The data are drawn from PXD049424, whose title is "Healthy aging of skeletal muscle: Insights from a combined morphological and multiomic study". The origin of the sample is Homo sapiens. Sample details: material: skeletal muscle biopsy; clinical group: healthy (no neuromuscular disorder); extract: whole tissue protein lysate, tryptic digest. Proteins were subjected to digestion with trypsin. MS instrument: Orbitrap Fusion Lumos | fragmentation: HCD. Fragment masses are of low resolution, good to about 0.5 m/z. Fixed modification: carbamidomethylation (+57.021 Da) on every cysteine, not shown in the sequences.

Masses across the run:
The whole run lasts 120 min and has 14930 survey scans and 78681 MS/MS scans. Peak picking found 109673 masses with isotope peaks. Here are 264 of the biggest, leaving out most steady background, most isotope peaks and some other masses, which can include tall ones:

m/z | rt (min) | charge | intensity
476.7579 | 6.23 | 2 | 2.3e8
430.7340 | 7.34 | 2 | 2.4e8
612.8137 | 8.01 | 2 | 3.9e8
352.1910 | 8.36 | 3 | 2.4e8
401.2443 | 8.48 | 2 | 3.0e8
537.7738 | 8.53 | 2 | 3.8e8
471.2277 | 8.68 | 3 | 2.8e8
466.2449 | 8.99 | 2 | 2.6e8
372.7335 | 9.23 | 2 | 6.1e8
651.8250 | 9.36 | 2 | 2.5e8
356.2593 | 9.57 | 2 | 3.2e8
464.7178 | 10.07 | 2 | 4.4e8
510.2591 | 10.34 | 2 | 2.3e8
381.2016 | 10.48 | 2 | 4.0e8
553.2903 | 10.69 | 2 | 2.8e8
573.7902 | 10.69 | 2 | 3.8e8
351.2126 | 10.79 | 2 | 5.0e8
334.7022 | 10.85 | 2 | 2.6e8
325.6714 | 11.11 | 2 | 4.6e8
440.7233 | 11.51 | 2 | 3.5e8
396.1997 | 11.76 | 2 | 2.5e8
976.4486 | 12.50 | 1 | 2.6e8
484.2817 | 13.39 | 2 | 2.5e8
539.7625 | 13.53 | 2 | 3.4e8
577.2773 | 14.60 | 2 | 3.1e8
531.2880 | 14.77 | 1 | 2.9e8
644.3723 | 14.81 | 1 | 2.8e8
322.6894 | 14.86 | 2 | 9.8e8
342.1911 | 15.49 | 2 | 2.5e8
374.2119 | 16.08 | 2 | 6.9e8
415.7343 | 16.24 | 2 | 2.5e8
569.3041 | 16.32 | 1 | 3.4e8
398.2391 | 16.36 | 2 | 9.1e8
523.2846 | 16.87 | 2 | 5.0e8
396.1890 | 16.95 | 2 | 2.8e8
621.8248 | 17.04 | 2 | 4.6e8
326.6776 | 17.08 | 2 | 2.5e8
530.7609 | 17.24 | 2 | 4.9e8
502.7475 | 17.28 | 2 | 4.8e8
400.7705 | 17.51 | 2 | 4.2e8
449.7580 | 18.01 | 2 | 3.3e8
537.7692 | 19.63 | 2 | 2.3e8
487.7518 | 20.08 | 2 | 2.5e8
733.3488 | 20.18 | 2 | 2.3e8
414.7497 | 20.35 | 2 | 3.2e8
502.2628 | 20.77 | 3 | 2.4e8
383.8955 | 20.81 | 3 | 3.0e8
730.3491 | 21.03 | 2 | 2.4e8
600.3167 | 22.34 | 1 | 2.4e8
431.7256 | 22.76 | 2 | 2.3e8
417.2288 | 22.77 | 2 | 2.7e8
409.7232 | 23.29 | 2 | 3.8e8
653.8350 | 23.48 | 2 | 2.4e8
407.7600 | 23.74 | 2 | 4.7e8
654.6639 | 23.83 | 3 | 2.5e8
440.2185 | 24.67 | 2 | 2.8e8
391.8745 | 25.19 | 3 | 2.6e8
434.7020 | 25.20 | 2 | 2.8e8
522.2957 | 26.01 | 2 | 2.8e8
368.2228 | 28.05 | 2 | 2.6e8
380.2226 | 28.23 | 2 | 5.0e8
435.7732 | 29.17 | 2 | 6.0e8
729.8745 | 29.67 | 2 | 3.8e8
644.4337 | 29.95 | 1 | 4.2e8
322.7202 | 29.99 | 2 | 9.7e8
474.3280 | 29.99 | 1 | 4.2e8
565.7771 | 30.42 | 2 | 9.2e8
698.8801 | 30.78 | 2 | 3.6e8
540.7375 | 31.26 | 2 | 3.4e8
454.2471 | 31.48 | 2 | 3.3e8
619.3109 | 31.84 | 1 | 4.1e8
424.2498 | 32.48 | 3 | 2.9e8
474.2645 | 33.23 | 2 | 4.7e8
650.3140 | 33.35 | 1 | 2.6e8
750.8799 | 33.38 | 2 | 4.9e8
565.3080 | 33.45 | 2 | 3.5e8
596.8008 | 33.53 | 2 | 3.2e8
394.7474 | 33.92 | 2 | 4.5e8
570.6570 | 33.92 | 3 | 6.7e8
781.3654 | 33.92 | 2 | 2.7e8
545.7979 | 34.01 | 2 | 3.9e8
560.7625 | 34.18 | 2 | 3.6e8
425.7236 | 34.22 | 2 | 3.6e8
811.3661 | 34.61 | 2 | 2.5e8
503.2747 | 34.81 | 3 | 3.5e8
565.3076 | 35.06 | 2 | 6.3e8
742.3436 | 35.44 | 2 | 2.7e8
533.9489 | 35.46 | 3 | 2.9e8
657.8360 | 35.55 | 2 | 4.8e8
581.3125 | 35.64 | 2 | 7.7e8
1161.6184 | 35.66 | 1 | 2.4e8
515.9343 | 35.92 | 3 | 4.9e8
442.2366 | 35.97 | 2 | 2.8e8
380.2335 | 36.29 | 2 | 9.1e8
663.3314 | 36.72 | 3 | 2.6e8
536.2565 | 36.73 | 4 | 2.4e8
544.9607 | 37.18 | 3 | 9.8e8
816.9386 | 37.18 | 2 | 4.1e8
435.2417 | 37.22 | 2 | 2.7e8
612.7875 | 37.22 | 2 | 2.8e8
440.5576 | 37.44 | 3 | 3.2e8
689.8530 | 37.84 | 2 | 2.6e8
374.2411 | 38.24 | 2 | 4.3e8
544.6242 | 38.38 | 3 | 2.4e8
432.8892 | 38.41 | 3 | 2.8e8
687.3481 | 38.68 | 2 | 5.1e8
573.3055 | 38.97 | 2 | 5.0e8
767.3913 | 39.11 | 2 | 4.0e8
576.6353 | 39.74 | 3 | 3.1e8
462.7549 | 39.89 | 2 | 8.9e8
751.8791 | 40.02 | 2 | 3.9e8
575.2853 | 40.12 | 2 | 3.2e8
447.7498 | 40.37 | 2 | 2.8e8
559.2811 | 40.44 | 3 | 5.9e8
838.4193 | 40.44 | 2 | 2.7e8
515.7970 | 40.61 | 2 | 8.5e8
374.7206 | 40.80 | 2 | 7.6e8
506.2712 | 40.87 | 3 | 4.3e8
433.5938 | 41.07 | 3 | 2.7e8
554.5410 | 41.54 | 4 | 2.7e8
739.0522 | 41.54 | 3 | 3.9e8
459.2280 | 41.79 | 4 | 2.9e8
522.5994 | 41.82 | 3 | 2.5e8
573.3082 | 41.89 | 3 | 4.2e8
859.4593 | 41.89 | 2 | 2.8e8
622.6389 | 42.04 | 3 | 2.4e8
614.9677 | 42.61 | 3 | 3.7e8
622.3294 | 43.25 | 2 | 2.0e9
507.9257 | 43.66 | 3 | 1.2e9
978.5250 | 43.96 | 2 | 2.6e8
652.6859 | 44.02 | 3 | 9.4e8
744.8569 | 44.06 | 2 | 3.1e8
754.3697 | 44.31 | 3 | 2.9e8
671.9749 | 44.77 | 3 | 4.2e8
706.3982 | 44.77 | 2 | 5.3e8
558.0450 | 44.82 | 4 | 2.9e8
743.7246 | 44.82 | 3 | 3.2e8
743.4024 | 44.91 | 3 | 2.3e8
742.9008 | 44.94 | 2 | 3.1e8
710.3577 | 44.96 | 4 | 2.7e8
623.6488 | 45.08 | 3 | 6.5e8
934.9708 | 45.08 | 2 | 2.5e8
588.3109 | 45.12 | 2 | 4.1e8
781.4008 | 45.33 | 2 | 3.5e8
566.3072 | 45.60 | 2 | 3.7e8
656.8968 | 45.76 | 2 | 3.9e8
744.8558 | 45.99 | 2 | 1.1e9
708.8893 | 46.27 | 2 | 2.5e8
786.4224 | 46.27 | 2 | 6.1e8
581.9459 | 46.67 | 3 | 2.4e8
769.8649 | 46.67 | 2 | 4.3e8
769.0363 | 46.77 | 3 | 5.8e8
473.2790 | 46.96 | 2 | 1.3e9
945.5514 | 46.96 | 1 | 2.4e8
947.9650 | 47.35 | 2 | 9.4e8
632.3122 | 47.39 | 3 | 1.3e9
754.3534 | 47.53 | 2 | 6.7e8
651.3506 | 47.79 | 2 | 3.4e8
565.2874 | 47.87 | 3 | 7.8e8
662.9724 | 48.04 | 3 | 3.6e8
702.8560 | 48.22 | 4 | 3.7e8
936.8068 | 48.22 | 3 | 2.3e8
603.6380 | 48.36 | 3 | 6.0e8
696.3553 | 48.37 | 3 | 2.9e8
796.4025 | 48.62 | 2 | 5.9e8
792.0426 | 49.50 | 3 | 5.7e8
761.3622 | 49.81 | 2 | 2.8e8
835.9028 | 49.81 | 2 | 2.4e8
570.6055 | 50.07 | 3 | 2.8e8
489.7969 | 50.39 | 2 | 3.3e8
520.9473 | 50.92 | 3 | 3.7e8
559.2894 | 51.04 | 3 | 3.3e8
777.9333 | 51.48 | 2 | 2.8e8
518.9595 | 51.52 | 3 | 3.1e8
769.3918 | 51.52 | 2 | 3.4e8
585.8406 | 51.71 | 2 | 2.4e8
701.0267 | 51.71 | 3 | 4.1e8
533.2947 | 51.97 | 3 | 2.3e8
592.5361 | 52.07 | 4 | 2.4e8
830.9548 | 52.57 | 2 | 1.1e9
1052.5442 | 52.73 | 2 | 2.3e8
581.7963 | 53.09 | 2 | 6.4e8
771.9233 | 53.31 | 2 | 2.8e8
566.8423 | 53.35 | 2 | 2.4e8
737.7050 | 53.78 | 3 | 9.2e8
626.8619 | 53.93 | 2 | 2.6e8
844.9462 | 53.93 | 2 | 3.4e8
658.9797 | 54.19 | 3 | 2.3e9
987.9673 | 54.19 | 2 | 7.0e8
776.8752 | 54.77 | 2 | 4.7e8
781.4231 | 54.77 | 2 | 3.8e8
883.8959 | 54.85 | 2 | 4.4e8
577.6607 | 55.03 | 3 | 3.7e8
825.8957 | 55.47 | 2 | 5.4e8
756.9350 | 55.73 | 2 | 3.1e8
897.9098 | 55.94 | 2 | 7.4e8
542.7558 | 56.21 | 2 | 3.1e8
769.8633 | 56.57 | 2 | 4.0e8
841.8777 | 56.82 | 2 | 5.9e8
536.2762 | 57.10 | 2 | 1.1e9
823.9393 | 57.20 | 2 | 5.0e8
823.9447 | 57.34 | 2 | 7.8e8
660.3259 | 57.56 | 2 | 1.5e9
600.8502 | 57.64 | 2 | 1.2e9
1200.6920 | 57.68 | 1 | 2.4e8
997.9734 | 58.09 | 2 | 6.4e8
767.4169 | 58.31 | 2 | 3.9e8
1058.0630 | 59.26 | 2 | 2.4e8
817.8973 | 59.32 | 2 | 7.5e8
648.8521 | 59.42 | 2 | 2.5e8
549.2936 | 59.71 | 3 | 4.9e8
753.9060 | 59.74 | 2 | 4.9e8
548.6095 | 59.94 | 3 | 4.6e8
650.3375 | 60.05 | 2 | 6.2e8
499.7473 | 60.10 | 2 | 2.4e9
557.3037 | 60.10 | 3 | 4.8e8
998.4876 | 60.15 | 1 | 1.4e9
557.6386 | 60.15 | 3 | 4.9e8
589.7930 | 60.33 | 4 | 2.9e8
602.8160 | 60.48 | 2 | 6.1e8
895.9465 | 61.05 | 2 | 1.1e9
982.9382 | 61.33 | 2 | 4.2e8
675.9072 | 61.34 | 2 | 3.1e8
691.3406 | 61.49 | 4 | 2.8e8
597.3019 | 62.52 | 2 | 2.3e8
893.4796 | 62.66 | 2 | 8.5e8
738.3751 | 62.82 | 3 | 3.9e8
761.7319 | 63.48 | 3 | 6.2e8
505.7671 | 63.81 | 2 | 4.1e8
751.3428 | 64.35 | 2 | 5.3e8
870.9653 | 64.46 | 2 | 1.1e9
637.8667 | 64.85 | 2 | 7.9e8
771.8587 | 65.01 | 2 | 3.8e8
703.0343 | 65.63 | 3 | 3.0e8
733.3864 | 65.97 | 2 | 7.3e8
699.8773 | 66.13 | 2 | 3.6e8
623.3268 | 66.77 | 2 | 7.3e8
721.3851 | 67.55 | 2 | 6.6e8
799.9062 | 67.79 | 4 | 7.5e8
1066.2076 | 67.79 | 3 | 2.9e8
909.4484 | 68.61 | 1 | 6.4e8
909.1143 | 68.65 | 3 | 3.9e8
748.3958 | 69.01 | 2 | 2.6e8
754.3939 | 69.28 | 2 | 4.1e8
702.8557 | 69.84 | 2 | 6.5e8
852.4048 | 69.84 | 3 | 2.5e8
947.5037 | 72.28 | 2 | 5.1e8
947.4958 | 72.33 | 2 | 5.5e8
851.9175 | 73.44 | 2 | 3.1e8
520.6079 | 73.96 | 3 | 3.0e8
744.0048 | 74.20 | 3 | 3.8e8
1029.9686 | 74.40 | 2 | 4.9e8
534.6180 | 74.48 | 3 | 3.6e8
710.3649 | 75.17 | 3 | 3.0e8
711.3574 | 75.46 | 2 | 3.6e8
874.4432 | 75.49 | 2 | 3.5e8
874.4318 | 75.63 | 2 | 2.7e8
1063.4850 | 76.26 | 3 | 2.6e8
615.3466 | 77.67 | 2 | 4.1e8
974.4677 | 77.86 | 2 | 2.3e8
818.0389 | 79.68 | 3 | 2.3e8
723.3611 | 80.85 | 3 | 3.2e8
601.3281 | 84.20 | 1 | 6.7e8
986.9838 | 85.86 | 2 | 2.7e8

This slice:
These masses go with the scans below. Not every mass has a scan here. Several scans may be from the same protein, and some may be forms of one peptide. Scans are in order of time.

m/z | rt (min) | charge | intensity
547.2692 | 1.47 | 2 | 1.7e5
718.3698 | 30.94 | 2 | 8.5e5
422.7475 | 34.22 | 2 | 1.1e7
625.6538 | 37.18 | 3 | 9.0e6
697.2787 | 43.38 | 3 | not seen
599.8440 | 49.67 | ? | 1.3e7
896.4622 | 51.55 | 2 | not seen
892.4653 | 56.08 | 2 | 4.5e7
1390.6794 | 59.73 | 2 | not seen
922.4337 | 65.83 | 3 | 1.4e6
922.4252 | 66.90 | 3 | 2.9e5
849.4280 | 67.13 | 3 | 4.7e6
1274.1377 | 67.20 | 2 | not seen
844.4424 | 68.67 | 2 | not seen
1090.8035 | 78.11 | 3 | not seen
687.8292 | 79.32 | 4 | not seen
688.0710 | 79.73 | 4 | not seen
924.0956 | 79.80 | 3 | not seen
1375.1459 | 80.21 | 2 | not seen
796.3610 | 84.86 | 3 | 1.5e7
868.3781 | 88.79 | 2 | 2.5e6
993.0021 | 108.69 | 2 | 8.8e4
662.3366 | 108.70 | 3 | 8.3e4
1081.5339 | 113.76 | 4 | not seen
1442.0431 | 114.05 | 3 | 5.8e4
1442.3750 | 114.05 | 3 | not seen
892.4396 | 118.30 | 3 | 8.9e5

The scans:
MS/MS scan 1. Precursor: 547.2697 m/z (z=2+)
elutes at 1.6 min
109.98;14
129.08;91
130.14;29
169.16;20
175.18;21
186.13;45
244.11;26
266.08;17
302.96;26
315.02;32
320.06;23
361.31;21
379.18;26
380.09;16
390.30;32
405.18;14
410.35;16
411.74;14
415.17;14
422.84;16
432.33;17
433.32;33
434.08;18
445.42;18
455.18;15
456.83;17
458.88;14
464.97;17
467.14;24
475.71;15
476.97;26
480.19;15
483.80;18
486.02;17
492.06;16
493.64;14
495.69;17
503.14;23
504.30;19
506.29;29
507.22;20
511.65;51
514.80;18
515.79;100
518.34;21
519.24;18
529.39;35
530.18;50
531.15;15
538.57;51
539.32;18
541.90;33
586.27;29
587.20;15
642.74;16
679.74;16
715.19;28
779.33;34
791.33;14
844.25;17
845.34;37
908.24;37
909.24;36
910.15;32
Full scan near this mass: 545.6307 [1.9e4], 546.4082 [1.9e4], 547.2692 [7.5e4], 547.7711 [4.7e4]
Fragment assignments: 175.18 y1 | 302.96 y2 | 503.14 y4 | 779.33 y6 | 908.24 y7 | 186.13 b2 | 315.02 b3 | 791.33 b7 | 169.16 b2-NH3 | 390.30 y3 or y6 2+ | 538.57 precursor-H2O 2+
Peptide call: GKEEM(+15.99)LSQR
Certainty: 99%
Also possible: nothing close
Source protein: Alpha-actinin-3 (ACTN3, Q08043)

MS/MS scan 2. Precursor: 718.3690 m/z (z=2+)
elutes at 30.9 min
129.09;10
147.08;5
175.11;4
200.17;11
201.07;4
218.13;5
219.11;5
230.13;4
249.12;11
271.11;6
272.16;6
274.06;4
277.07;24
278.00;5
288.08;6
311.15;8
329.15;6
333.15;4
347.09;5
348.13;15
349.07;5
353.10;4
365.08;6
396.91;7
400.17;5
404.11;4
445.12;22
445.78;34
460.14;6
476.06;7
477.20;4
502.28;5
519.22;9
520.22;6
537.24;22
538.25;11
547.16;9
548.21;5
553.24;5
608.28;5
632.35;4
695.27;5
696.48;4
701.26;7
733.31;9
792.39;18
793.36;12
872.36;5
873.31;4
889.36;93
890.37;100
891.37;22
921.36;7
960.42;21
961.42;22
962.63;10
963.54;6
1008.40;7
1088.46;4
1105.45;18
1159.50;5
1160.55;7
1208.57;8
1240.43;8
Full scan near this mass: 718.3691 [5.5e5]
Fragment assignments: 175.11 y1 | 272.16 y2 | 537.24 y5 | 608.28 y6 | 695.27 y7 | 792.39 y8 | 889.36 y9 | 445.12 y9 2+ | 960.42 y10 | 1088.46 y11 | 1159.50 y12 | 277.07 b2 | 348.13 b3 | 476.06 b4 | 547.16 b5 | 872.36 y9-NH3 | 249.12 a2 | 519.22 a5 or y5-H2O | 793.36 y8 iso1 | 873.31 y9-NH3 iso1
Peptide call: FEAQAPPSAPPAPR
Certainty: 99%
Also possible: nothing close
Source protein: Junctional sarcoplasmic reticulum protein 1 (JSRP1, Q96MG2)

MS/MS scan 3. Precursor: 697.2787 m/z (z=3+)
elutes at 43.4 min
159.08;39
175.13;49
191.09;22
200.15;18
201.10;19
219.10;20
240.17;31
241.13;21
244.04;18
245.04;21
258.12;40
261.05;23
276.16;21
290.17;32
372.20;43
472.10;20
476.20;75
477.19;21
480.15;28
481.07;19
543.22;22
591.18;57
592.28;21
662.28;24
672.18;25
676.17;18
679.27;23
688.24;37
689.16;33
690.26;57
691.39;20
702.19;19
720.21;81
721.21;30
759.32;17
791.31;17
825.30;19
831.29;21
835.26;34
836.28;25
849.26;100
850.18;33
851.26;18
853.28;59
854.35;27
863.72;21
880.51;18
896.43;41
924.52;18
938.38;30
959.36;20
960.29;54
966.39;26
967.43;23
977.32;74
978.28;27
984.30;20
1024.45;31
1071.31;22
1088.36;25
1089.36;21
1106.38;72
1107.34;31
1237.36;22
Fragment assignments: 175.13 y1 | 290.17 y2 | 476.20 y3 | 591.18 y4 | 720.21 y5 | 849.26 y6 | 977.32 y7 | 1106.38 y8 | 1237.36 y9 | 219.10 b2 | 276.16 b3 | 690.26 b9 | 853.28 b10 | 984.30 b11 | 702.19 y5-H2O | 831.29 y6-H2O | 959.36 y7-H2O | 960.29 y7-NH3 | 1088.36 y8-H2O | 201.10 b2-H2O | 543.22 b8-H2O | 672.18 b9-H2O | 191.09 a2 | 159.08 imm. W | 477.19 y3 iso1 | 592.28 y4 iso1 | 691.39 b9 iso1 | 721.21 y5 iso1 | 850.18 y6 iso1 | 854.35 b10 iso1 | 978.28 y7 iso1 | 1107.34 y8 iso1
Peptide call: FAGGGGGGEYMEQEEDWDR
Certainty: 99%
Also possible: nothing close
Source protein: Alpha-actinin-3 (ACTN3, Q08043)

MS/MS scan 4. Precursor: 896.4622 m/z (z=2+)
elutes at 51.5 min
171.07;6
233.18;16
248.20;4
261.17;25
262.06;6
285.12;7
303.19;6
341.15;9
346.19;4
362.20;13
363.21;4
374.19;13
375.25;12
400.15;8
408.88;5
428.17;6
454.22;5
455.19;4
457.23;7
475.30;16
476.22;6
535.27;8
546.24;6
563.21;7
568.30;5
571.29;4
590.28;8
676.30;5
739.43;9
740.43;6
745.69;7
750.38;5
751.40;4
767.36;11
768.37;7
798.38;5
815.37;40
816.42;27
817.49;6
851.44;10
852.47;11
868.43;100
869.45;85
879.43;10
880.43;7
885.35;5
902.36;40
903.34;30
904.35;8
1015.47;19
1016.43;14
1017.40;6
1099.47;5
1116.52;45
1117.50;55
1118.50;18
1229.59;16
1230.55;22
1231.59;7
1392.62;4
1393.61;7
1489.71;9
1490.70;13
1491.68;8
Fragment assignments: 248.20 y2 | 362.20 y3 | 475.30 y4 | 590.28 y5 | 815.37 y7 | 902.36 y8 | 1015.47 y9 | 1116.52 y10 | 1229.59 y11 | 1392.62 y12 | 1489.71 y13 | 303.19 b3 | 400.15 b4 | 563.21 b5 | 676.30 b6 | 457.23 y4-H2O | 798.38 y7-NH3 | 885.35 y8-NH3 | 1099.47 y10-NH3 | 171.07 b2-H2O | 285.12 b3-H2O | 546.24 b5-NH3 | 535.27 a5 | 363.21 y3 iso1 | 476.22 y4 iso1 | 816.42 y7 iso1 | 1016.43 y9 iso1
Peptide call: STNPYITLSPQDINTK
Certainty: 99%
Also possible: nothing close
Source protein: Alpha-actinin-3 (ACTN3, Q08043)

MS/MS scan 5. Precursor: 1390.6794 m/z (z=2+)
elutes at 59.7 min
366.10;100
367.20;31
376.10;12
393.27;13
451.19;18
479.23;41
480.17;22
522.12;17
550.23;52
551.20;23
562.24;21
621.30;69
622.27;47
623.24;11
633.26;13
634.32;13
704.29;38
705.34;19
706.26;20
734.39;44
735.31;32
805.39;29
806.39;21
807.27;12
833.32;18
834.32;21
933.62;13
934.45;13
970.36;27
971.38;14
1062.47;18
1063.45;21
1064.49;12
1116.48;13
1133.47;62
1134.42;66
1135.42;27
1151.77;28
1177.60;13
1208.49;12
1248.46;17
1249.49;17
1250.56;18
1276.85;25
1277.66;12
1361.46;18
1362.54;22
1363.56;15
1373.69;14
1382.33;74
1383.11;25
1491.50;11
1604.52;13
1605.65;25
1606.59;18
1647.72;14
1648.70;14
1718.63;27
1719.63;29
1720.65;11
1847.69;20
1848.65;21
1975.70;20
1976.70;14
Fragment assignments: 376.10 y3 | 562.24 y5 | 633.26 y6 | 704.29 y7 | 833.32 y8 | 970.36 y9 | 1133.47 y10 | 1248.46 y11 | 1361.46 y12 | 1605.65 y14 | 1718.63 y15 | 1847.69 y16 | 1975.70 y17 | 1151.77 y21 2+ | 1208.49 y22 2+ | 1276.85 y23 2+ | 366.10 b3 | 479.23 b4 | 550.23 b5 | 621.30 b6 | 734.39 b7 | 805.39 b8 | 1062.47 b10 | 1647.72 b15 | 451.19 a4 | 1116.48 y10-NH3 or y20 2+ | 367.20 b3 iso1 | 551.20 b5 iso1 | 705.34 y7 iso1 | 971.38 y9 iso1 | 1606.59 y14 iso1 | 1648.70 b15 iso1 | 1719.63 y15 iso1 | 1848.65 y16 iso1 | 1976.70 y17 iso1
Peptide call: VEHIAALAQELN(+0.98)ELDYHEAASVNSR
Certainty: 35%
Also possible: VEHIAALAQ(+0.98)ELNELDYHEAASVNSR - 5%
The site of the modification is ambiguous.
Source protein: Alpha-actinin-3 (ACTN3, Q08043), if the peptide is right

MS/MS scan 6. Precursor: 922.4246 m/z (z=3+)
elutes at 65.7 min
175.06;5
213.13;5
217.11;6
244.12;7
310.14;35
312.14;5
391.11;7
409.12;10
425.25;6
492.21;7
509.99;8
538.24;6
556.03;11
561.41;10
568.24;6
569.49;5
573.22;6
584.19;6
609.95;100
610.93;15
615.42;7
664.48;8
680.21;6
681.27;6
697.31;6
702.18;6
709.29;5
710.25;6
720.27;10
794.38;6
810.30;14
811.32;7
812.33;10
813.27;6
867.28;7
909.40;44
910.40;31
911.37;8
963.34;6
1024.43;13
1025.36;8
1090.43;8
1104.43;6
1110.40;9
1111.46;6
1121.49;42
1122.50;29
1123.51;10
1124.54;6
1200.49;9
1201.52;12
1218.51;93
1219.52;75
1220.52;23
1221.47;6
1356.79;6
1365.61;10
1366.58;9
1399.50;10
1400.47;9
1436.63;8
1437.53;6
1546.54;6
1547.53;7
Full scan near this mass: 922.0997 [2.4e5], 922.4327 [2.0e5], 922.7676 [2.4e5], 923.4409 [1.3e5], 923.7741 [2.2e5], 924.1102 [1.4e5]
Fragment assignments: 310.14 y2 | 425.25 y3 | 213.13 y3 2+ | 538.24 y4 | 709.29 y6 | 810.30 y7 | 909.40 y8 | 1024.43 y9 | 1121.49 y10 | 561.41 y10 2+ | 1218.51 y11 | 609.95 y11 2+ | 1365.61 y12 | 1436.63 y13 | 492.21 b4 | 720.27 b6 | 556.03 b9 2+ | 1547.53 b13 | 1104.43 y10-NH3 | 1200.49 y11-H2O | 1201.52 y11-NH3 | 217.11 b2-H2O | 702.18 b6-H2O | 409.12 b7-H2O 2+ | 811.32 y7 iso1 | 910.40 y8 iso1 | 1025.36 y9 iso1 | 1122.50 y10 iso1 | 1219.52 y11 iso1 | 1366.58 y12 iso1 | 1437.53 y13 iso1
Peptide call: FSKEEVDQ(+0.98)M(+15.99)FAAFPPDVTGNLDYK
Certainty: 40%
Also possible: FSKEEVDQM(+15.99)FAAFPPDVTGN(+0.98)LDYK - 15%; FSKEEVDQM(+15.99)FAAFPPDVTGNLDYK as its M+1 isotope - 15%
Source protein: Myosin regulatory light chain 2, ventricular/cardiac muscle isoform (MYL2, P10916), if the peptide is right

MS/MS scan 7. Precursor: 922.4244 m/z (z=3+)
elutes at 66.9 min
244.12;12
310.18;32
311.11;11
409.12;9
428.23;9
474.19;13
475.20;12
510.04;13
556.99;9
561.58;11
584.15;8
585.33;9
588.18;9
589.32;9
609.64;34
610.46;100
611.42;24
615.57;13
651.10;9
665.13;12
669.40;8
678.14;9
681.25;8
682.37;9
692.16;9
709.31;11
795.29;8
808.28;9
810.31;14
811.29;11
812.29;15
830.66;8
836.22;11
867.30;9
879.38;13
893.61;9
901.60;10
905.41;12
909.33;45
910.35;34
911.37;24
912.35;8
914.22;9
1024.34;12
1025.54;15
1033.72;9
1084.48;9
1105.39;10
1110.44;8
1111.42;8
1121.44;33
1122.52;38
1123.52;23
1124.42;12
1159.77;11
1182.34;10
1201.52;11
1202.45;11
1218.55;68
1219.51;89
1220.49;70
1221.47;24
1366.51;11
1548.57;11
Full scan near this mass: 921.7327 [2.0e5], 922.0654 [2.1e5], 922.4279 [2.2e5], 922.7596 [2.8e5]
Fragment assignments: 310.18 y2 | 1025.54 y9 | 1122.52 y10 | 1219.51 y11 | 610.46 y11 2+ | 1366.51 y12 | 1110.44 b9 | 665.13 b11 2+ | 1201.52 y11-H2O | 474.19 b4-H2O | 1123.52 y10 iso1 | 1220.49 y11 iso1
Peptide call: FSKEEVDQM(+15.99)FAAFPPDVTGN(+0.98)LDYK
Certainty: 30%
Also possible: FSKEEVDQ(+0.98)M(+15.99)FAAFPPDVTGNLDYK - 25%
The site of the modification is ambiguous.
Source protein: Myosin regulatory light chain 2, ventricular/cardiac muscle isoform (MYL2, P10916), if the peptide is right

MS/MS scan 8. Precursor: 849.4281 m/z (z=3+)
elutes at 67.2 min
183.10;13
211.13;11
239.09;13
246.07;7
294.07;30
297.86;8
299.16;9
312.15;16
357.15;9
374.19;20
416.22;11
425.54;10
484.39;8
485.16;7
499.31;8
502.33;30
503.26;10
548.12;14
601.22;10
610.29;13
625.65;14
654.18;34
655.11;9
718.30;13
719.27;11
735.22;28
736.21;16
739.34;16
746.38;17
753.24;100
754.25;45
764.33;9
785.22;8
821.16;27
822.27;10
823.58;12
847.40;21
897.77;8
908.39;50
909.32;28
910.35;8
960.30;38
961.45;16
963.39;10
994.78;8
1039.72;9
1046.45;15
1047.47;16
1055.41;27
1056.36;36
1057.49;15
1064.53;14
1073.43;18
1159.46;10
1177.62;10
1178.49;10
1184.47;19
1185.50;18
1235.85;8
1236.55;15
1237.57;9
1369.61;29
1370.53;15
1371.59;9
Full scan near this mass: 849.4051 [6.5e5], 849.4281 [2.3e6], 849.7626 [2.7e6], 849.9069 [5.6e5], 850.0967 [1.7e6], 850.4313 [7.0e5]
Fragment assignments: 246.07 y2 | 374.19 y3 | 502.33 y4 | 601.22 y5 | 764.33 y6 | 908.39 y8 | 1055.41 y9 | 1184.47 y10 | 1369.61 y12 | 897.77 y16 2+ | 239.09 b2 | 654.18 b6 | 753.24 b7 | 425.54 b8 2+ | 963.39 b9 | 1064.53 b10 | 1177.62 b11 | 357.15 y3-NH3 | 735.22 b7-H2O | 1046.45 b10-H2O | 1047.47 b10-NH3 | 211.13 a2 | 312.15 a3 | 746.38 b14 2+ or y6-H2O | 503.26 y4 iso1 | 655.11 b6 iso1 | 754.25 b7 iso1 | 909.32 y8 iso1 | 1178.49 b11 iso1 | 1185.50 y10 iso1 | 1370.53 y12 iso1
Peptide call: THTQDAVPLTLGQEFSGYVQQVK
Certainty: 90%
Also possible: nothing close
Source protein: Fumarate hydratase, mitochondrial (FH, P07954)

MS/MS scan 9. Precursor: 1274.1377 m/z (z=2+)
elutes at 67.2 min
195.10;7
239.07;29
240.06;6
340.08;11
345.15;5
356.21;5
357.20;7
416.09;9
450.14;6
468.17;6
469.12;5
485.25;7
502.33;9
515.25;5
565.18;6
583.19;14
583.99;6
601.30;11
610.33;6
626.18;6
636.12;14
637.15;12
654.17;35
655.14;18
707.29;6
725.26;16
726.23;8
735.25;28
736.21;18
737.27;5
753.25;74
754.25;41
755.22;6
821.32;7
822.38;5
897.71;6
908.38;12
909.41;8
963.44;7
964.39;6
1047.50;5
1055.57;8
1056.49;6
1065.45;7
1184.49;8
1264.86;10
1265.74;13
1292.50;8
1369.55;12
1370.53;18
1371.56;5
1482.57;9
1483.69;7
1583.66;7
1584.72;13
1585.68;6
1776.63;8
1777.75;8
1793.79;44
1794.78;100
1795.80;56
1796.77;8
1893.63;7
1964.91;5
Compared with scan 8, this peptide measures about 1.00 Da heavier. Shared peaks include that scan's b6, b7, b9, y4, y5, y8, y9 and y10.
Fragment assignments: 502.33 y4 | 601.30 y5 | 821.32 y7 | 908.38 y8 | 1055.57 y9 | 1184.49 y10 | 1370.53 y12 | 1584.72 y14 | 1794.78 y16 | 1964.91 y18 | 239.07 b2 | 340.08 b3 | 468.17 b4 | 583.19 b5 | 654.17 b6 | 753.25 b7 | 963.44 b9 | 356.21 y3-H2O | 357.20 y3-NH3 | 485.25 y4-NH3 | 450.14 b4-H2O | 565.18 b5-H2O | 636.12 b6-H2O | 735.25 b7-H2O | 1047.50 b10-NH3 | 626.18 a6 | 725.26 a7 | 1264.86 precursor-H2O 2+ | 655.14 b6 iso1 | 754.25 b7 iso1 | 909.41 y8 iso1 | 1056.49 y9 iso1 | 1371.56 y12 iso1 | 1585.68 y14 iso1 | 1795.80 y16 iso1
Peptide call: THTQDAVPLTLGQ(+0.98)EFSGYVQQVK
Certainty: 75%
Also possible: nothing close
Source protein: Fumarate hydratase, mitochondrial (FH, P07954), if the peptide is right

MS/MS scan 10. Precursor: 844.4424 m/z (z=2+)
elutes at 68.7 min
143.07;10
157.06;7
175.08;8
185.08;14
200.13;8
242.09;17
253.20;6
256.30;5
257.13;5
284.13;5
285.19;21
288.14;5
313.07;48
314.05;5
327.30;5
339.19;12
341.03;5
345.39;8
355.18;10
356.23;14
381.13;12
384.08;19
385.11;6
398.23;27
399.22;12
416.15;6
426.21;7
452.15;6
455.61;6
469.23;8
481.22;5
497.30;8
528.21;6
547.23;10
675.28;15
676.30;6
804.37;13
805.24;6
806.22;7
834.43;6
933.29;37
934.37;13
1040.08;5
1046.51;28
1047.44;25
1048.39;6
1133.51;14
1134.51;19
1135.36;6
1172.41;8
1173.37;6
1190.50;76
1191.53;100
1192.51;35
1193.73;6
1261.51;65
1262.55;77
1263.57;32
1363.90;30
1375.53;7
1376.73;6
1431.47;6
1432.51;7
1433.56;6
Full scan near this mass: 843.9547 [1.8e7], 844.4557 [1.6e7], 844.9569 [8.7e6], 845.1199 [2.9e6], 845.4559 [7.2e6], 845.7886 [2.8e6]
Fragment assignments: 175.08 y1 | 288.14 y2 | 416.15 y4 | 547.23 y5 | 675.28 y6 | 804.37 y7 | 933.29 y8 | 1046.51 y9 | 1133.51 y10 | 1190.50 y11 | 1261.51 y12 | 185.08 b2 | 313.07 b4 | 426.21 b5 | 497.30 b6 | 1172.41 y11-H2O | 285.19 a4 | 469.23 a6 | 398.23 a5 or y4-H2O | 676.30 y6 iso1 | 805.24 y7 iso1 | 934.37 y8 iso1 | 1173.37 y11-H2O iso1
Peptide call: LAAGLAGSLEEQMAGLR as its M+1 isotope
Certainty: 80%
Also possible: nothing close
Source protein: Alpha-actinin-3 (ACTN3, Q08043), if the peptide is right

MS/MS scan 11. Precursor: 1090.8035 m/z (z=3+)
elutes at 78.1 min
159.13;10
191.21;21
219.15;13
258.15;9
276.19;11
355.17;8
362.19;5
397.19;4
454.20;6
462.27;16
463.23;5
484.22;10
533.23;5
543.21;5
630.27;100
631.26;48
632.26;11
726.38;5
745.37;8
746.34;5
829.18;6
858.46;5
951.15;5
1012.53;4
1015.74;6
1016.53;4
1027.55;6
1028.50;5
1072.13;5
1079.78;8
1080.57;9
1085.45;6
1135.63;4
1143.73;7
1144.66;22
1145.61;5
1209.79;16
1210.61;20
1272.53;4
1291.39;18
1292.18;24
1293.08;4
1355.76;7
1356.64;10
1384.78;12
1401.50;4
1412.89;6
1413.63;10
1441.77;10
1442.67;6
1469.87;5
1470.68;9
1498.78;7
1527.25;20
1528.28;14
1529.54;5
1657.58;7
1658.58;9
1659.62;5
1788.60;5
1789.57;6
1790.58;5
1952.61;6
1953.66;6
Fragment assignments: 462.27 y3 | 630.27 y5 | 745.37 y6 | 858.46 y7 | 1470.68 y12 | 829.18 y13 2+ | 951.15 y15 2+ | 1015.74 y16 2+ | 1079.78 y17 2+ | 1209.79 y19 2+ | 1291.39 y20 2+ | 1412.89 y23 2+ | 1469.87 y25 2+ | 219.15 b2 | 543.21 b8-H2O | 1027.55 b19-H2O 2+ | 191.21 a2 | 362.19 a5 | 258.15 b3-H2O or y2-H2O | 276.19 y2 or b3 | 159.13 imm. W | 463.23 y3 iso1 | 631.26 y5 iso1 | 746.34 y6 iso1
Peptide call: FAGGGGGGEYMEQEEDWDRDLLLDPAWEK
Certainty: 90%
Also possible: nothing close
Source protein: Alpha-actinin-3 (ACTN3, Q08043)

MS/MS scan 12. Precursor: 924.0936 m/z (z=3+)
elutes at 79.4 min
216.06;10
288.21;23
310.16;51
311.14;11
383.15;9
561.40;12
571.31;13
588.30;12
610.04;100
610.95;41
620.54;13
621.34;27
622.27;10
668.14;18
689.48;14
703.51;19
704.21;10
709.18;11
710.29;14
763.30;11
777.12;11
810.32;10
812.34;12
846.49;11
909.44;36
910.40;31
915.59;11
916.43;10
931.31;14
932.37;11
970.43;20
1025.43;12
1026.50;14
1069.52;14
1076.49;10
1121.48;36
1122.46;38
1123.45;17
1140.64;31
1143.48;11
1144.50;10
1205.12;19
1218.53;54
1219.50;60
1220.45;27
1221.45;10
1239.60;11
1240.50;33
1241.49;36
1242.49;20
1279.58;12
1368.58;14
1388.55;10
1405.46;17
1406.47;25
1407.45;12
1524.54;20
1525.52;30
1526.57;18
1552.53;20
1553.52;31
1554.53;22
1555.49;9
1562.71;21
Fragment assignments: 310.16 y2 | 709.18 y6 | 810.32 y7 | 909.44 y8 | 1121.48 y10 | 561.40 y10 2+ | 1218.53 y11 | 610.04 y11 2+ | 621.34 b5 | 1405.46 b12 | 703.51 b12 2+ | 1552.53 b13 | 777.12 b13 2+ | 931.31 b16 2+ | 1388.55 b12-NH3 | 622.27 b5 iso1
Peptide call: FSKEEVDQMFAAFPPDVTGNLDYK + a sodium ion in place of a proton (+21.982 Da) (site open)
Certainty: 40%
Also possible: nothing close
Source protein: Myosin regulatory light chain 2, ventricular/cardiac muscle isoform (MYL2, P10916), if the peptide is right

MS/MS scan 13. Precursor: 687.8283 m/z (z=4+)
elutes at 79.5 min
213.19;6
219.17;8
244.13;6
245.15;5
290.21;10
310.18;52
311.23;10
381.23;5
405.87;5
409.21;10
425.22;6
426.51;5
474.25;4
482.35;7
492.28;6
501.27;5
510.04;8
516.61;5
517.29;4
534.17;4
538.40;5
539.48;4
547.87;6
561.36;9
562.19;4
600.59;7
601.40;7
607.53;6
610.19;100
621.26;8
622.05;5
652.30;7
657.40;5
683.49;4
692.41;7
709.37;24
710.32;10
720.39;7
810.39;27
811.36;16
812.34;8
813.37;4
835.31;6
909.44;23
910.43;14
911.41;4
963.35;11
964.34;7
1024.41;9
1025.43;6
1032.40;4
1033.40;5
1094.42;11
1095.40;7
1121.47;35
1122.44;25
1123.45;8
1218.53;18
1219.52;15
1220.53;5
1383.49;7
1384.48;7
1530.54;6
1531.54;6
Fragment assignments: 310.18 y2 | 425.22 y3 | 213.19 y3 2+ | 652.30 y5 | 709.37 y6 | 810.39 y7 | 909.44 y8 | 1024.41 y9 | 1121.47 y10 | 561.36 y10 2+ | 1218.53 y11 | 610.19 y11 2+ | 492.28 b4 | 621.26 b5 | 720.39 b6 | 835.31 b7 | 963.35 b8 | 482.35 b8 2+ | 1094.42 b9 | 547.87 b9 2+ | 1383.49 b12 | 1530.54 b13 | 474.25 b4-H2O | 409.21 b7-H2O 2+ | 710.32 y6 iso1 | 811.36 y7 iso1 | 910.43 y8 iso1 | 964.34 b8 iso1 | 1025.43 y9 iso1 | 1095.40 b9 iso1 | 1122.44 y10 iso1 | 1219.52 y11 iso1 | 1384.48 b12 iso1 | 1531.54 b13 iso1
Peptide call: FSKEEVDQMFAAFPPDVTGNLDYK
Certainty: 99%
Also possible: nothing close
Source protein: Myosin regulatory light chain 2, ventricular/cardiac muscle isoform (MYL2, P10916)

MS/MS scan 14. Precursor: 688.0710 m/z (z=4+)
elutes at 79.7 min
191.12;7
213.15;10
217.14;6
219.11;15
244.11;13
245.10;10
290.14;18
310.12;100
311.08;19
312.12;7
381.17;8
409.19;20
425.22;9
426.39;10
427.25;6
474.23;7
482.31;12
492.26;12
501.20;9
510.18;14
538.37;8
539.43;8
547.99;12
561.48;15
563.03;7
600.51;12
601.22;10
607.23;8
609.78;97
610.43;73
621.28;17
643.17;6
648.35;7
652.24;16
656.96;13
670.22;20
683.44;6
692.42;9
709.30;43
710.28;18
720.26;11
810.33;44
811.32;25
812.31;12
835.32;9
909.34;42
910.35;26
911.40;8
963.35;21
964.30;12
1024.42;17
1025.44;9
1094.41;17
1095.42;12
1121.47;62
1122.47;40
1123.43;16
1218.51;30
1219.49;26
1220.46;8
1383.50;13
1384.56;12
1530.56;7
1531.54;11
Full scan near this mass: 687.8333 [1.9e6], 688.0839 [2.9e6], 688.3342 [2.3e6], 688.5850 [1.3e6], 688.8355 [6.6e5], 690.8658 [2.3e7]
Fragment assignments: 310.12 y2 | 425.22 y3 | 213.15 y3 2+ | 538.37 y4 | 652.24 y5 | 709.30 y6 | 810.33 y7 | 909.34 y8 | 1024.42 y9 | 1121.47 y10 | 561.48 y10 2+ | 1218.51 y11 | 609.78 y11 2+ | 492.26 b4 | 720.26 b6 | 835.32 b7 | 963.35 b8 | 482.31 b8 2+ | 1094.41 b9 | 547.99 b9 2+ | 656.96 b11 2+ | 1383.50 b12 | 692.42 b12 2+ | 1530.56 b13 | 217.14 b2-H2O | 474.23 b4-H2O | 621.28 b5 or b10 2+ | 710.28 y6 iso1 | 811.32 y7 iso1 | 910.35 y8 iso1 | 964.30 b8 iso1 | 1025.44 y9 iso1 | 1095.42 b9 iso1 | 1122.47 y10 iso1 | 1219.49 y11 iso1 | 1384.56 b12 iso1
Peptide call: FSKEEVDQMFAAFPPDVTGNLDYK as its M+1 isotope
Certainty: 50%
Also possible: FSKEEVDQ(+0.98)MFAAFPPDVTGNLDYK - 20%; FSKEEVDQMFAAFPPDVTGN(+0.98)LDYK - 5%
Source protein: Myosin regulatory light chain 2, ventricular/cardiac muscle isoform (MYL2, P10916), if the peptide is right

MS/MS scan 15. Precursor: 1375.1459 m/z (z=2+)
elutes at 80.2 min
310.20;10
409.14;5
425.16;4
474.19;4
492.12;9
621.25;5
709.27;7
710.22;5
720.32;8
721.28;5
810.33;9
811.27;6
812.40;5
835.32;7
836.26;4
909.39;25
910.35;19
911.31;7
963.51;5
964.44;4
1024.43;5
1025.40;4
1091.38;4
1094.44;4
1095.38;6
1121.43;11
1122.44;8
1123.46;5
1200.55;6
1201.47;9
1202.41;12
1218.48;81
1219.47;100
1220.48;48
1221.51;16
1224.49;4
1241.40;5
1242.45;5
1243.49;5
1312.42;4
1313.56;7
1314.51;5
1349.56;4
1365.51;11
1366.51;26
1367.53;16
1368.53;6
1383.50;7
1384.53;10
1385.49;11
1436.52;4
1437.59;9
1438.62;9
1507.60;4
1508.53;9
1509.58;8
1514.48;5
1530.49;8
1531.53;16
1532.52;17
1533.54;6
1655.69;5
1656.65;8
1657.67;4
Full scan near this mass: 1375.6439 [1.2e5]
Fragment assignments: 310.20 y2 | 425.16 y3 | 709.27 y6 | 810.33 y7 | 909.39 y8 | 1024.43 y9 | 1121.43 y10 | 1218.48 y11 | 1365.51 y12 | 1436.52 y13 | 1507.60 y14 | 492.12 b4 | 621.25 b5 | 720.32 b6 | 835.32 b7 | 1095.38 b9 | 1242.45 b10 | 1313.56 b11 | 1384.53 b12 | 1531.53 b13 | 1200.55 y11-H2O | 1201.47 y11-NH3 | 474.19 b4-H2O | 1224.49 b10-H2O | 1514.48 b13-NH3 | 721.28 b6 iso1 | 836.26 b7 iso1 | 1122.44 y10 iso1 | 1243.49 b10 iso1 | 1314.51 b11 iso1 | 1385.49 b12 iso1 | 1532.52 b13 iso1
Peptide call: FSKEEVDQ(+0.98)MFAAFPPDVTGNLDYK
Certainty: 40%
Also possible: FSKEEVDQMFAAFPPDVTGN(+0.98)LDYK - 10%
The site of the modification is ambiguous.
Source protein: Myosin regulatory light chain 2, ventricular/cardiac muscle isoform (MYL2, P10916), if the peptide is right

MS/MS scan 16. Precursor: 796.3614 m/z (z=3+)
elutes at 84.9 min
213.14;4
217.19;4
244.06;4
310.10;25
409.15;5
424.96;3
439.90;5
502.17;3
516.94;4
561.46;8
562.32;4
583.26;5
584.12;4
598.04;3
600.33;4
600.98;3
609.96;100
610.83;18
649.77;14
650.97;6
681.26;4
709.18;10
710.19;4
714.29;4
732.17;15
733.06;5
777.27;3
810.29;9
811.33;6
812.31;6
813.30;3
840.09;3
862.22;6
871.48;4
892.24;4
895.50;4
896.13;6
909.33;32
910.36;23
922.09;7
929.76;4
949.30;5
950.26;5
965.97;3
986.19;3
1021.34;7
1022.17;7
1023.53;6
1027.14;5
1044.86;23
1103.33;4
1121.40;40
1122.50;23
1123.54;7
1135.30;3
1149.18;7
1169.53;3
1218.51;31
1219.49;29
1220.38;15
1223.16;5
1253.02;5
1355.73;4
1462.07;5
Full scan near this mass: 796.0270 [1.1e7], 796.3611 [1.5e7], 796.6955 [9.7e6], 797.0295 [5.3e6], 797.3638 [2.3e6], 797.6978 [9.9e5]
Fragment assignments: 310.10 y2 | 213.14 y3 2+ | 910.36 y8 | 561.46 y10 2+ | 609.96 y11 2+ | 732.17 b6 | 1021.34 b9 | 1121.40 b20 2+ | 714.29 b6-H2O | 862.22 b7-NH3 | 733.06 b6 iso1
Peptide call: EEVDQMFAAFPPDVTGN(+0.98)LDYK
Certainty: 40%
Also possible: EEVDQMFAAFPPDVTGNLDYK as its M+1 isotope - 10%
A deamidated peptide is hard to tell from a heavier isotope of the unmodified one.
Source protein: Myosin regulatory light chain 2, ventricular/cardiac muscle isoform (MYL2, P10916), if the peptide is right

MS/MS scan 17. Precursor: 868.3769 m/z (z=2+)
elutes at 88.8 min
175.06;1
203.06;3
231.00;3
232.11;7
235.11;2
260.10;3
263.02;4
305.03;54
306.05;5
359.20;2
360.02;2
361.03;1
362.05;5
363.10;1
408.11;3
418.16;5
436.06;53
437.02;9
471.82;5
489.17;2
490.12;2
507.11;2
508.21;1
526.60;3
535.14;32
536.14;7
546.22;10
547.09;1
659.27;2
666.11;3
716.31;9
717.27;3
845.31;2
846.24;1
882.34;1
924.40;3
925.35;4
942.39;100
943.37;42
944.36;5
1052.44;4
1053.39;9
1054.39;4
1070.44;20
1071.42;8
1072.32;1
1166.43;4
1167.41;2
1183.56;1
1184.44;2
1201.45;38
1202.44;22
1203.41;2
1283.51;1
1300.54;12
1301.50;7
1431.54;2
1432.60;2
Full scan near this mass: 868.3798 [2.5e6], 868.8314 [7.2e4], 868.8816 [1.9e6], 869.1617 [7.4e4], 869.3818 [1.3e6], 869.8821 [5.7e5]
Fragment assignments: 175.06 y1 | 232.11 y2 | 489.17 y5 | 546.22 y6 | 659.27 y7 | 716.31 y8 | 845.31 y9 | 942.39 y10 | 471.82 y10 2+ | 1070.44 y11 | 1201.45 y12 | 1300.54 y13 | 1431.54 y14 | 305.03 b2 | 436.06 b3 | 535.14 b4 | 666.11 b5 | 924.40 y10-H2O | 925.35 y10-NH3 | 1052.44 y11-H2O | 1053.39 y11-NH3 | 408.11 a3 | 507.11 a4 | 437.02 b3 iso1 | 536.14 b4 iso1 | 547.09 y6 iso1 | 717.27 y8 iso1 | 846.24 y9 iso1 | 943.37 y10 iso1 | 1054.39 y11-NH3 iso1 | 1071.42 y11 iso1 | 1202.44 y12 iso1 | 1432.60 y14 iso1
Peptide call: (+42.01)-MMMVMQPEGLGAGEGR
Certainty: 90%
Also possible: nothing close
Source protein: Alpha-actinin-3 (ACTN3, Q08043)

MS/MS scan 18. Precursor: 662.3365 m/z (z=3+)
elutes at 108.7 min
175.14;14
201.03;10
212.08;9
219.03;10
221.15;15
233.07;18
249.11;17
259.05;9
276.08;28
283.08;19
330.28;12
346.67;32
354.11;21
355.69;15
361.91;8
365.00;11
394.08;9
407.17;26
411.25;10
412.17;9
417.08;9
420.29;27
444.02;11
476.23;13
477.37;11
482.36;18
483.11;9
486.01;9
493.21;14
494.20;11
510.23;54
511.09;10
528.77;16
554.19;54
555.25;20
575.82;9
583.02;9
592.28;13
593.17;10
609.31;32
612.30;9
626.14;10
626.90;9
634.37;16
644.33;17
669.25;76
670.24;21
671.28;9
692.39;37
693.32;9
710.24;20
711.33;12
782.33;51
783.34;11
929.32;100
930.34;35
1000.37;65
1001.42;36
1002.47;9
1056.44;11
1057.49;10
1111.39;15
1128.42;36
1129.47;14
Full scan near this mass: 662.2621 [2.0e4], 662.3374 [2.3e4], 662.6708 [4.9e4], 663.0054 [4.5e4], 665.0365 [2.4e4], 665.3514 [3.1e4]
Fragment assignments: 175.14 y1 | 276.08 y2 | 407.17 y3 | 554.19 y4 | 669.25 y5 | 782.33 y6 | 929.32 y7 | 1000.37 y8 | 1128.42 y9 | 212.08 b2 | 283.08 b3 | 354.11 b4 | 411.25 b5 | 510.23 b6 | 609.31 b7 | 710.24 b8 | 1056.44 b11 | 528.77 b11 2+ | 259.05 y2-NH3 | 394.08 b5-NH3 | 592.28 b7-NH3 | 692.39 b8-H2O | 420.29 b9-H2O 2+ | 493.21 b10 2+ or b6-NH3 | 511.09 b6 iso1 | 555.25 y4 iso1 | 670.24 y5 iso1 | 711.33 b8 iso1 | 783.34 y6 iso1 | 930.34 y7 iso1 | 1001.42 y8 iso1 | 1129.47 y9 iso1
Peptide call: PNAAGVVTFQAFIDFMTR
Certainty: 99%
Also possible: nothing close
Source protein: Alpha-actinin-3 (ACTN3, Q08043)

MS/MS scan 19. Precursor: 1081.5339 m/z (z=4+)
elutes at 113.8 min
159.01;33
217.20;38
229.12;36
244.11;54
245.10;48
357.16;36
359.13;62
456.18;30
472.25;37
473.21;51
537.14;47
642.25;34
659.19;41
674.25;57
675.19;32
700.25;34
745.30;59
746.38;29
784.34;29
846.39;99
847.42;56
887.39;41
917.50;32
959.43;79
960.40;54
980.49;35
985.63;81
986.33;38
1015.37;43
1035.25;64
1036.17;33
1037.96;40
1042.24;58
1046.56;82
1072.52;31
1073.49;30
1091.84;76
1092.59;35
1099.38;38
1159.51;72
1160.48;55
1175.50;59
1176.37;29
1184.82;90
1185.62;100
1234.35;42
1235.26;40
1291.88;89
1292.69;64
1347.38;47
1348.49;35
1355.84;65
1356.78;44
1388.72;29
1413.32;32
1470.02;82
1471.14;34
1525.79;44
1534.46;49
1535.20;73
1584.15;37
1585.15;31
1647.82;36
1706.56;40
Fragment assignments: 537.14 y4 | 674.25 y5 | 745.30 y6 | 846.39 y7 | 959.43 y8 | 1072.52 y9 | 1159.51 y10 | 1388.72 y12 | 985.63 y17 2+ | 1091.84 y19 2+ | 1184.82 y20 2+ | 1234.35 y21 2+ | 1291.88 y22 2+ | 1355.84 y23 2+ | 1470.02 y25 2+ | 1534.46 y26 2+ | 1584.15 y27 2+ | 1647.82 y29 2+ | 784.34 b7-NH3 or y20-H2O 3+ | 159.01 imm. W | 675.19 y5 iso1 | 746.38 y6 iso1 | 847.42 y7 iso1 | 960.40 y8 iso1 | 1160.48 y10 iso1
Peptide call: AAPFNNWLDGAVEDLQDVWLVHSVEETQSLLTAHDQFK
Certainty: 99%
Also possible: nothing close
Source protein: Alpha-actinin-3 (ACTN3, Q08043)

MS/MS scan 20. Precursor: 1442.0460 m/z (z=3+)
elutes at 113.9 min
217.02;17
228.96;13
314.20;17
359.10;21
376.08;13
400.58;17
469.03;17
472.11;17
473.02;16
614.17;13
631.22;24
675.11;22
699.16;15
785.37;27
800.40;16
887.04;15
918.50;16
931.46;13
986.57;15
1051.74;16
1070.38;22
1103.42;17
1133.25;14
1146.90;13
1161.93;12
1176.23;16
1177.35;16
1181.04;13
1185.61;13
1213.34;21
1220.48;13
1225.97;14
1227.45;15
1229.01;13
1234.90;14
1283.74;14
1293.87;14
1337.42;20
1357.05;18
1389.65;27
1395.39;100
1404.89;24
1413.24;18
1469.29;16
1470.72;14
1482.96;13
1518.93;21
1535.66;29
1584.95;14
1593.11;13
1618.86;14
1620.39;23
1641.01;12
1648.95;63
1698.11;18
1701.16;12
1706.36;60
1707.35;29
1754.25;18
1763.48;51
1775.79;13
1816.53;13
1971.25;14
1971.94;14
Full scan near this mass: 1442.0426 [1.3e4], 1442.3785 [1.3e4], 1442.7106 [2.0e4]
Fragment assignments: nothing assigned
Peptide call: unassigned

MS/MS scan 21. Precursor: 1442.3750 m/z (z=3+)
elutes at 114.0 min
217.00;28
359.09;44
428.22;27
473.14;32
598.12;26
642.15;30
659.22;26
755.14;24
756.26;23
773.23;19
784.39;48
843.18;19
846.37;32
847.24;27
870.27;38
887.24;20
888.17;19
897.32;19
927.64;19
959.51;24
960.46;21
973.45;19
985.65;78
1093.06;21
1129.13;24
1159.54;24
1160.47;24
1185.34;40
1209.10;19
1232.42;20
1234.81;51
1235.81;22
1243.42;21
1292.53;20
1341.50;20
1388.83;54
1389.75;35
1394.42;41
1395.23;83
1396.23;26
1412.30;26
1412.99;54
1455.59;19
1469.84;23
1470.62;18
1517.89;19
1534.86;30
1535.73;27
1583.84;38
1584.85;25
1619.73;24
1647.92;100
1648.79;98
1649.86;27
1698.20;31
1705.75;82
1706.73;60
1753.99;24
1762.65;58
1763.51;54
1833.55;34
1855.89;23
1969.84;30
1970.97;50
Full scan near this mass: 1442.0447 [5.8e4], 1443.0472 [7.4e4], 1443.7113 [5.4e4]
Fragment assignments: 846.37 y7 | 959.51 y8 | 1159.54 y10 | 1647.92 y14 | 1970.97 y17 | 1185.34 y20 2+ | 1234.81 y21 2+ | 1292.53 y22 2+ | 1412.99 y24 2+ | 1534.86 y26 2+ | 1619.73 y28 2+ | 1705.75 y30 2+ | 1762.65 y31 2+ | 1855.89 y32 2+ | 1969.84 y34 2+ | 897.32 b8-NH3 | 1648.79 y14 iso1
Peptide call: AAPFNNWLDGAVEDLQDVWLVHSVEETQ(+0.98)SLLTAHDQFK as its M+1 isotope
Certainty: 40%
Also possible: AAPFNNWLDGAVEDLQDVWLVHSVEETQSLLTAHDQFK as its M+2 isotope - 30%; AAPFNNWLDGAVEDLQDVWLVHSVEETQSLLTAHDQ(+0.98)FK as its M+1 isotope - 15%
A deamidated peptide is hard to tell from a heavier isotope of the unmodified one.
Source protein: Alpha-actinin-3 (ACTN3, Q08043)

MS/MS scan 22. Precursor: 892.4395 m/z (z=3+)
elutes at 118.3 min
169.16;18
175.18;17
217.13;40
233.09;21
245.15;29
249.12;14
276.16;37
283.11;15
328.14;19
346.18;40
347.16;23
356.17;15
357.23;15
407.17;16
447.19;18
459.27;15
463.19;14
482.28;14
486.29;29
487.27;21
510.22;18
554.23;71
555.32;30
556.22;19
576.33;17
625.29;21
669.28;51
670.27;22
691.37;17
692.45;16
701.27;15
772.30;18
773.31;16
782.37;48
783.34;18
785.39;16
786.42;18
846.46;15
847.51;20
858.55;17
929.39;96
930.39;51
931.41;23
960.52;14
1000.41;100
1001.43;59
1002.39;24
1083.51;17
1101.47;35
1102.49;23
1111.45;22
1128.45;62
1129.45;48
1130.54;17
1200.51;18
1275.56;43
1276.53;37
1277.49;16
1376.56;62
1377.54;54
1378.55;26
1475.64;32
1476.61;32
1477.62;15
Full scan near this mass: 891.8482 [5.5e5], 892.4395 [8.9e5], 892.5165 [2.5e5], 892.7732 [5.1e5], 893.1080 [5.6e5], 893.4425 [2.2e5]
Against scan 18, this peptide measures about 690.31 Da heavier. Recurring here: scan 18's y2, y3, y4, y5, y6, y7, y8 and y9. Shifted by that mass: scan 18's b5 to 1101.47 (b11 here).
Fragment assignments: 175.18 y1 | 276.16 y2 | 407.17 y3 | 554.23 y4 | 669.28 y5 | 782.37 y6 | 929.39 y7 | 1000.41 y8 | 1128.45 y9 | 1275.56 y10 | 1376.56 y11 | 1475.64 y12 | 245.15 b2 | 346.18 b3 | 576.33 b5 | 691.37 b6 | 1101.47 b11 | 701.27 b14 2+ | 1111.45 y9-NH3 | 328.14 b3-H2O | 1083.51 b11-H2O | 217.13 a2 | 1200.51 b12 or b22 2+ | 555.32 y4 iso1 | 670.27 y5 iso1 | 783.34 y6 iso1 | 930.39 y7 iso1 | 1001.43 y8 iso1 | 1102.49 b11 iso1 | 1129.45 y9 iso1 | 1276.53 y10 iso1 | 1377.54 y11 iso1 | 1476.61 y12 iso1
Peptide call: IMTMVDPNAAGVVTFQAFIDFMTR
Certainty: 99%
Also possible: nothing close
Source protein: Alpha-actinin-3 (ACTN3, Q08043)

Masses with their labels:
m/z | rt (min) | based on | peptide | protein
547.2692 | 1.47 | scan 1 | GKEEM(+15.99)LSQR | ACTN3
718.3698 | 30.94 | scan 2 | FEAQAPPSAPPAPR | JSRP1
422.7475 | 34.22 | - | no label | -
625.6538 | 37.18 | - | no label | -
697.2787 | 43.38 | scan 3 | FAGGGGGGEYMEQEEDWDR | ACTN3
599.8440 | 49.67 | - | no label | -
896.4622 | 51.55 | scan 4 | STNPYITLSPQDINTK | ACTN3
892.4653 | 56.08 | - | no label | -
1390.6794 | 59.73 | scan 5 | VEHIAALAQELN(+0.98)ELDYHEAASVNSR (only a guess) | ACTN3, if the peptide is right
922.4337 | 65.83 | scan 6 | FSKEEVDQ(+0.98)M(+15.99)FAAFPPDVTGNLDYK (only a guess) | MYL2, if the peptide is right
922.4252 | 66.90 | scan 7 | FSKEEVDQM(+15.99)FAAFPPDVTGN(+0.98)LDYK (only a guess) | MYL2, if the peptide is right
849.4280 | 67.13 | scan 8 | THTQDAVPLTLGQEFSGYVQQVK | FH
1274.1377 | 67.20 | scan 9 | THTQDAVPLTLGQ(+0.98)EFSGYVQQVK (uncertain) | FH, if the peptide is right
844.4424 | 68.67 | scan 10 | LAAGLAGSLEEQMAGLR as its M+1 isotope (uncertain) | ACTN3, if the peptide is right
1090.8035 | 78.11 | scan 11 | FAGGGGGGEYMEQEEDWDRDLLLDPAWEK | ACTN3
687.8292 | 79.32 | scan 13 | FSKEEVDQMFAAFPPDVTGNLDYK | MYL2
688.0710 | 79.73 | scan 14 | FSKEEVDQMFAAFPPDVTGNLDYK as its M+1 isotope (only a guess) | MYL2, if the peptide is right
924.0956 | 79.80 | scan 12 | FSKEEVDQMFAAFPPDVTGNLDYK with a sodium ion in place of a proton (+21.982 Da) (unlocalised) (only a guess) | MYL2, if the peptide is right
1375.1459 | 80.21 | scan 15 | FSKEEVDQ(+0.98)MFAAFPPDVTGNLDYK (only a guess) | MYL2, if the peptide is right
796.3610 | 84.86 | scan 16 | EEVDQMFAAFPPDVTGN(+0.98)LDYK (only a guess) | MYL2, if the peptide is right
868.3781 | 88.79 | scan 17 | (+42.01)-MMMVMQPEGLGAGEGR | ACTN3
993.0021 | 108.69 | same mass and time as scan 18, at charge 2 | PNAAGVVTFQAFIDFMTR | ACTN3
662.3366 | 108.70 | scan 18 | PNAAGVVTFQAFIDFMTR | ACTN3
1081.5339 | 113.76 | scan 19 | AAPFNNWLDGAVEDLQDVWLVHSVEETQSLLTAHDQFK | ACTN3
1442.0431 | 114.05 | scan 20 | no label | -
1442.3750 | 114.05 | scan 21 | AAPFNNWLDGAVEDLQDVWLVHSVEETQ(+0.98)SLLTAHDQFK as its M+1 isotope (uncertain) | ACTN3
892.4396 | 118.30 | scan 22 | IMTMVDPNAAGVVTFQAFIDFMTR | ACTN3

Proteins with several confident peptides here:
- Scans 1, 3, 4, 11, 17, 18, 19, 21 and 22: 8 peptides of Alpha-actinin-3 (ACTN3, Q08043). These scans cover residues 1-45, 426-434, 532-569, 602-617 and 804-827 of its 901 residues. Scans 5 and 10 may belong here too.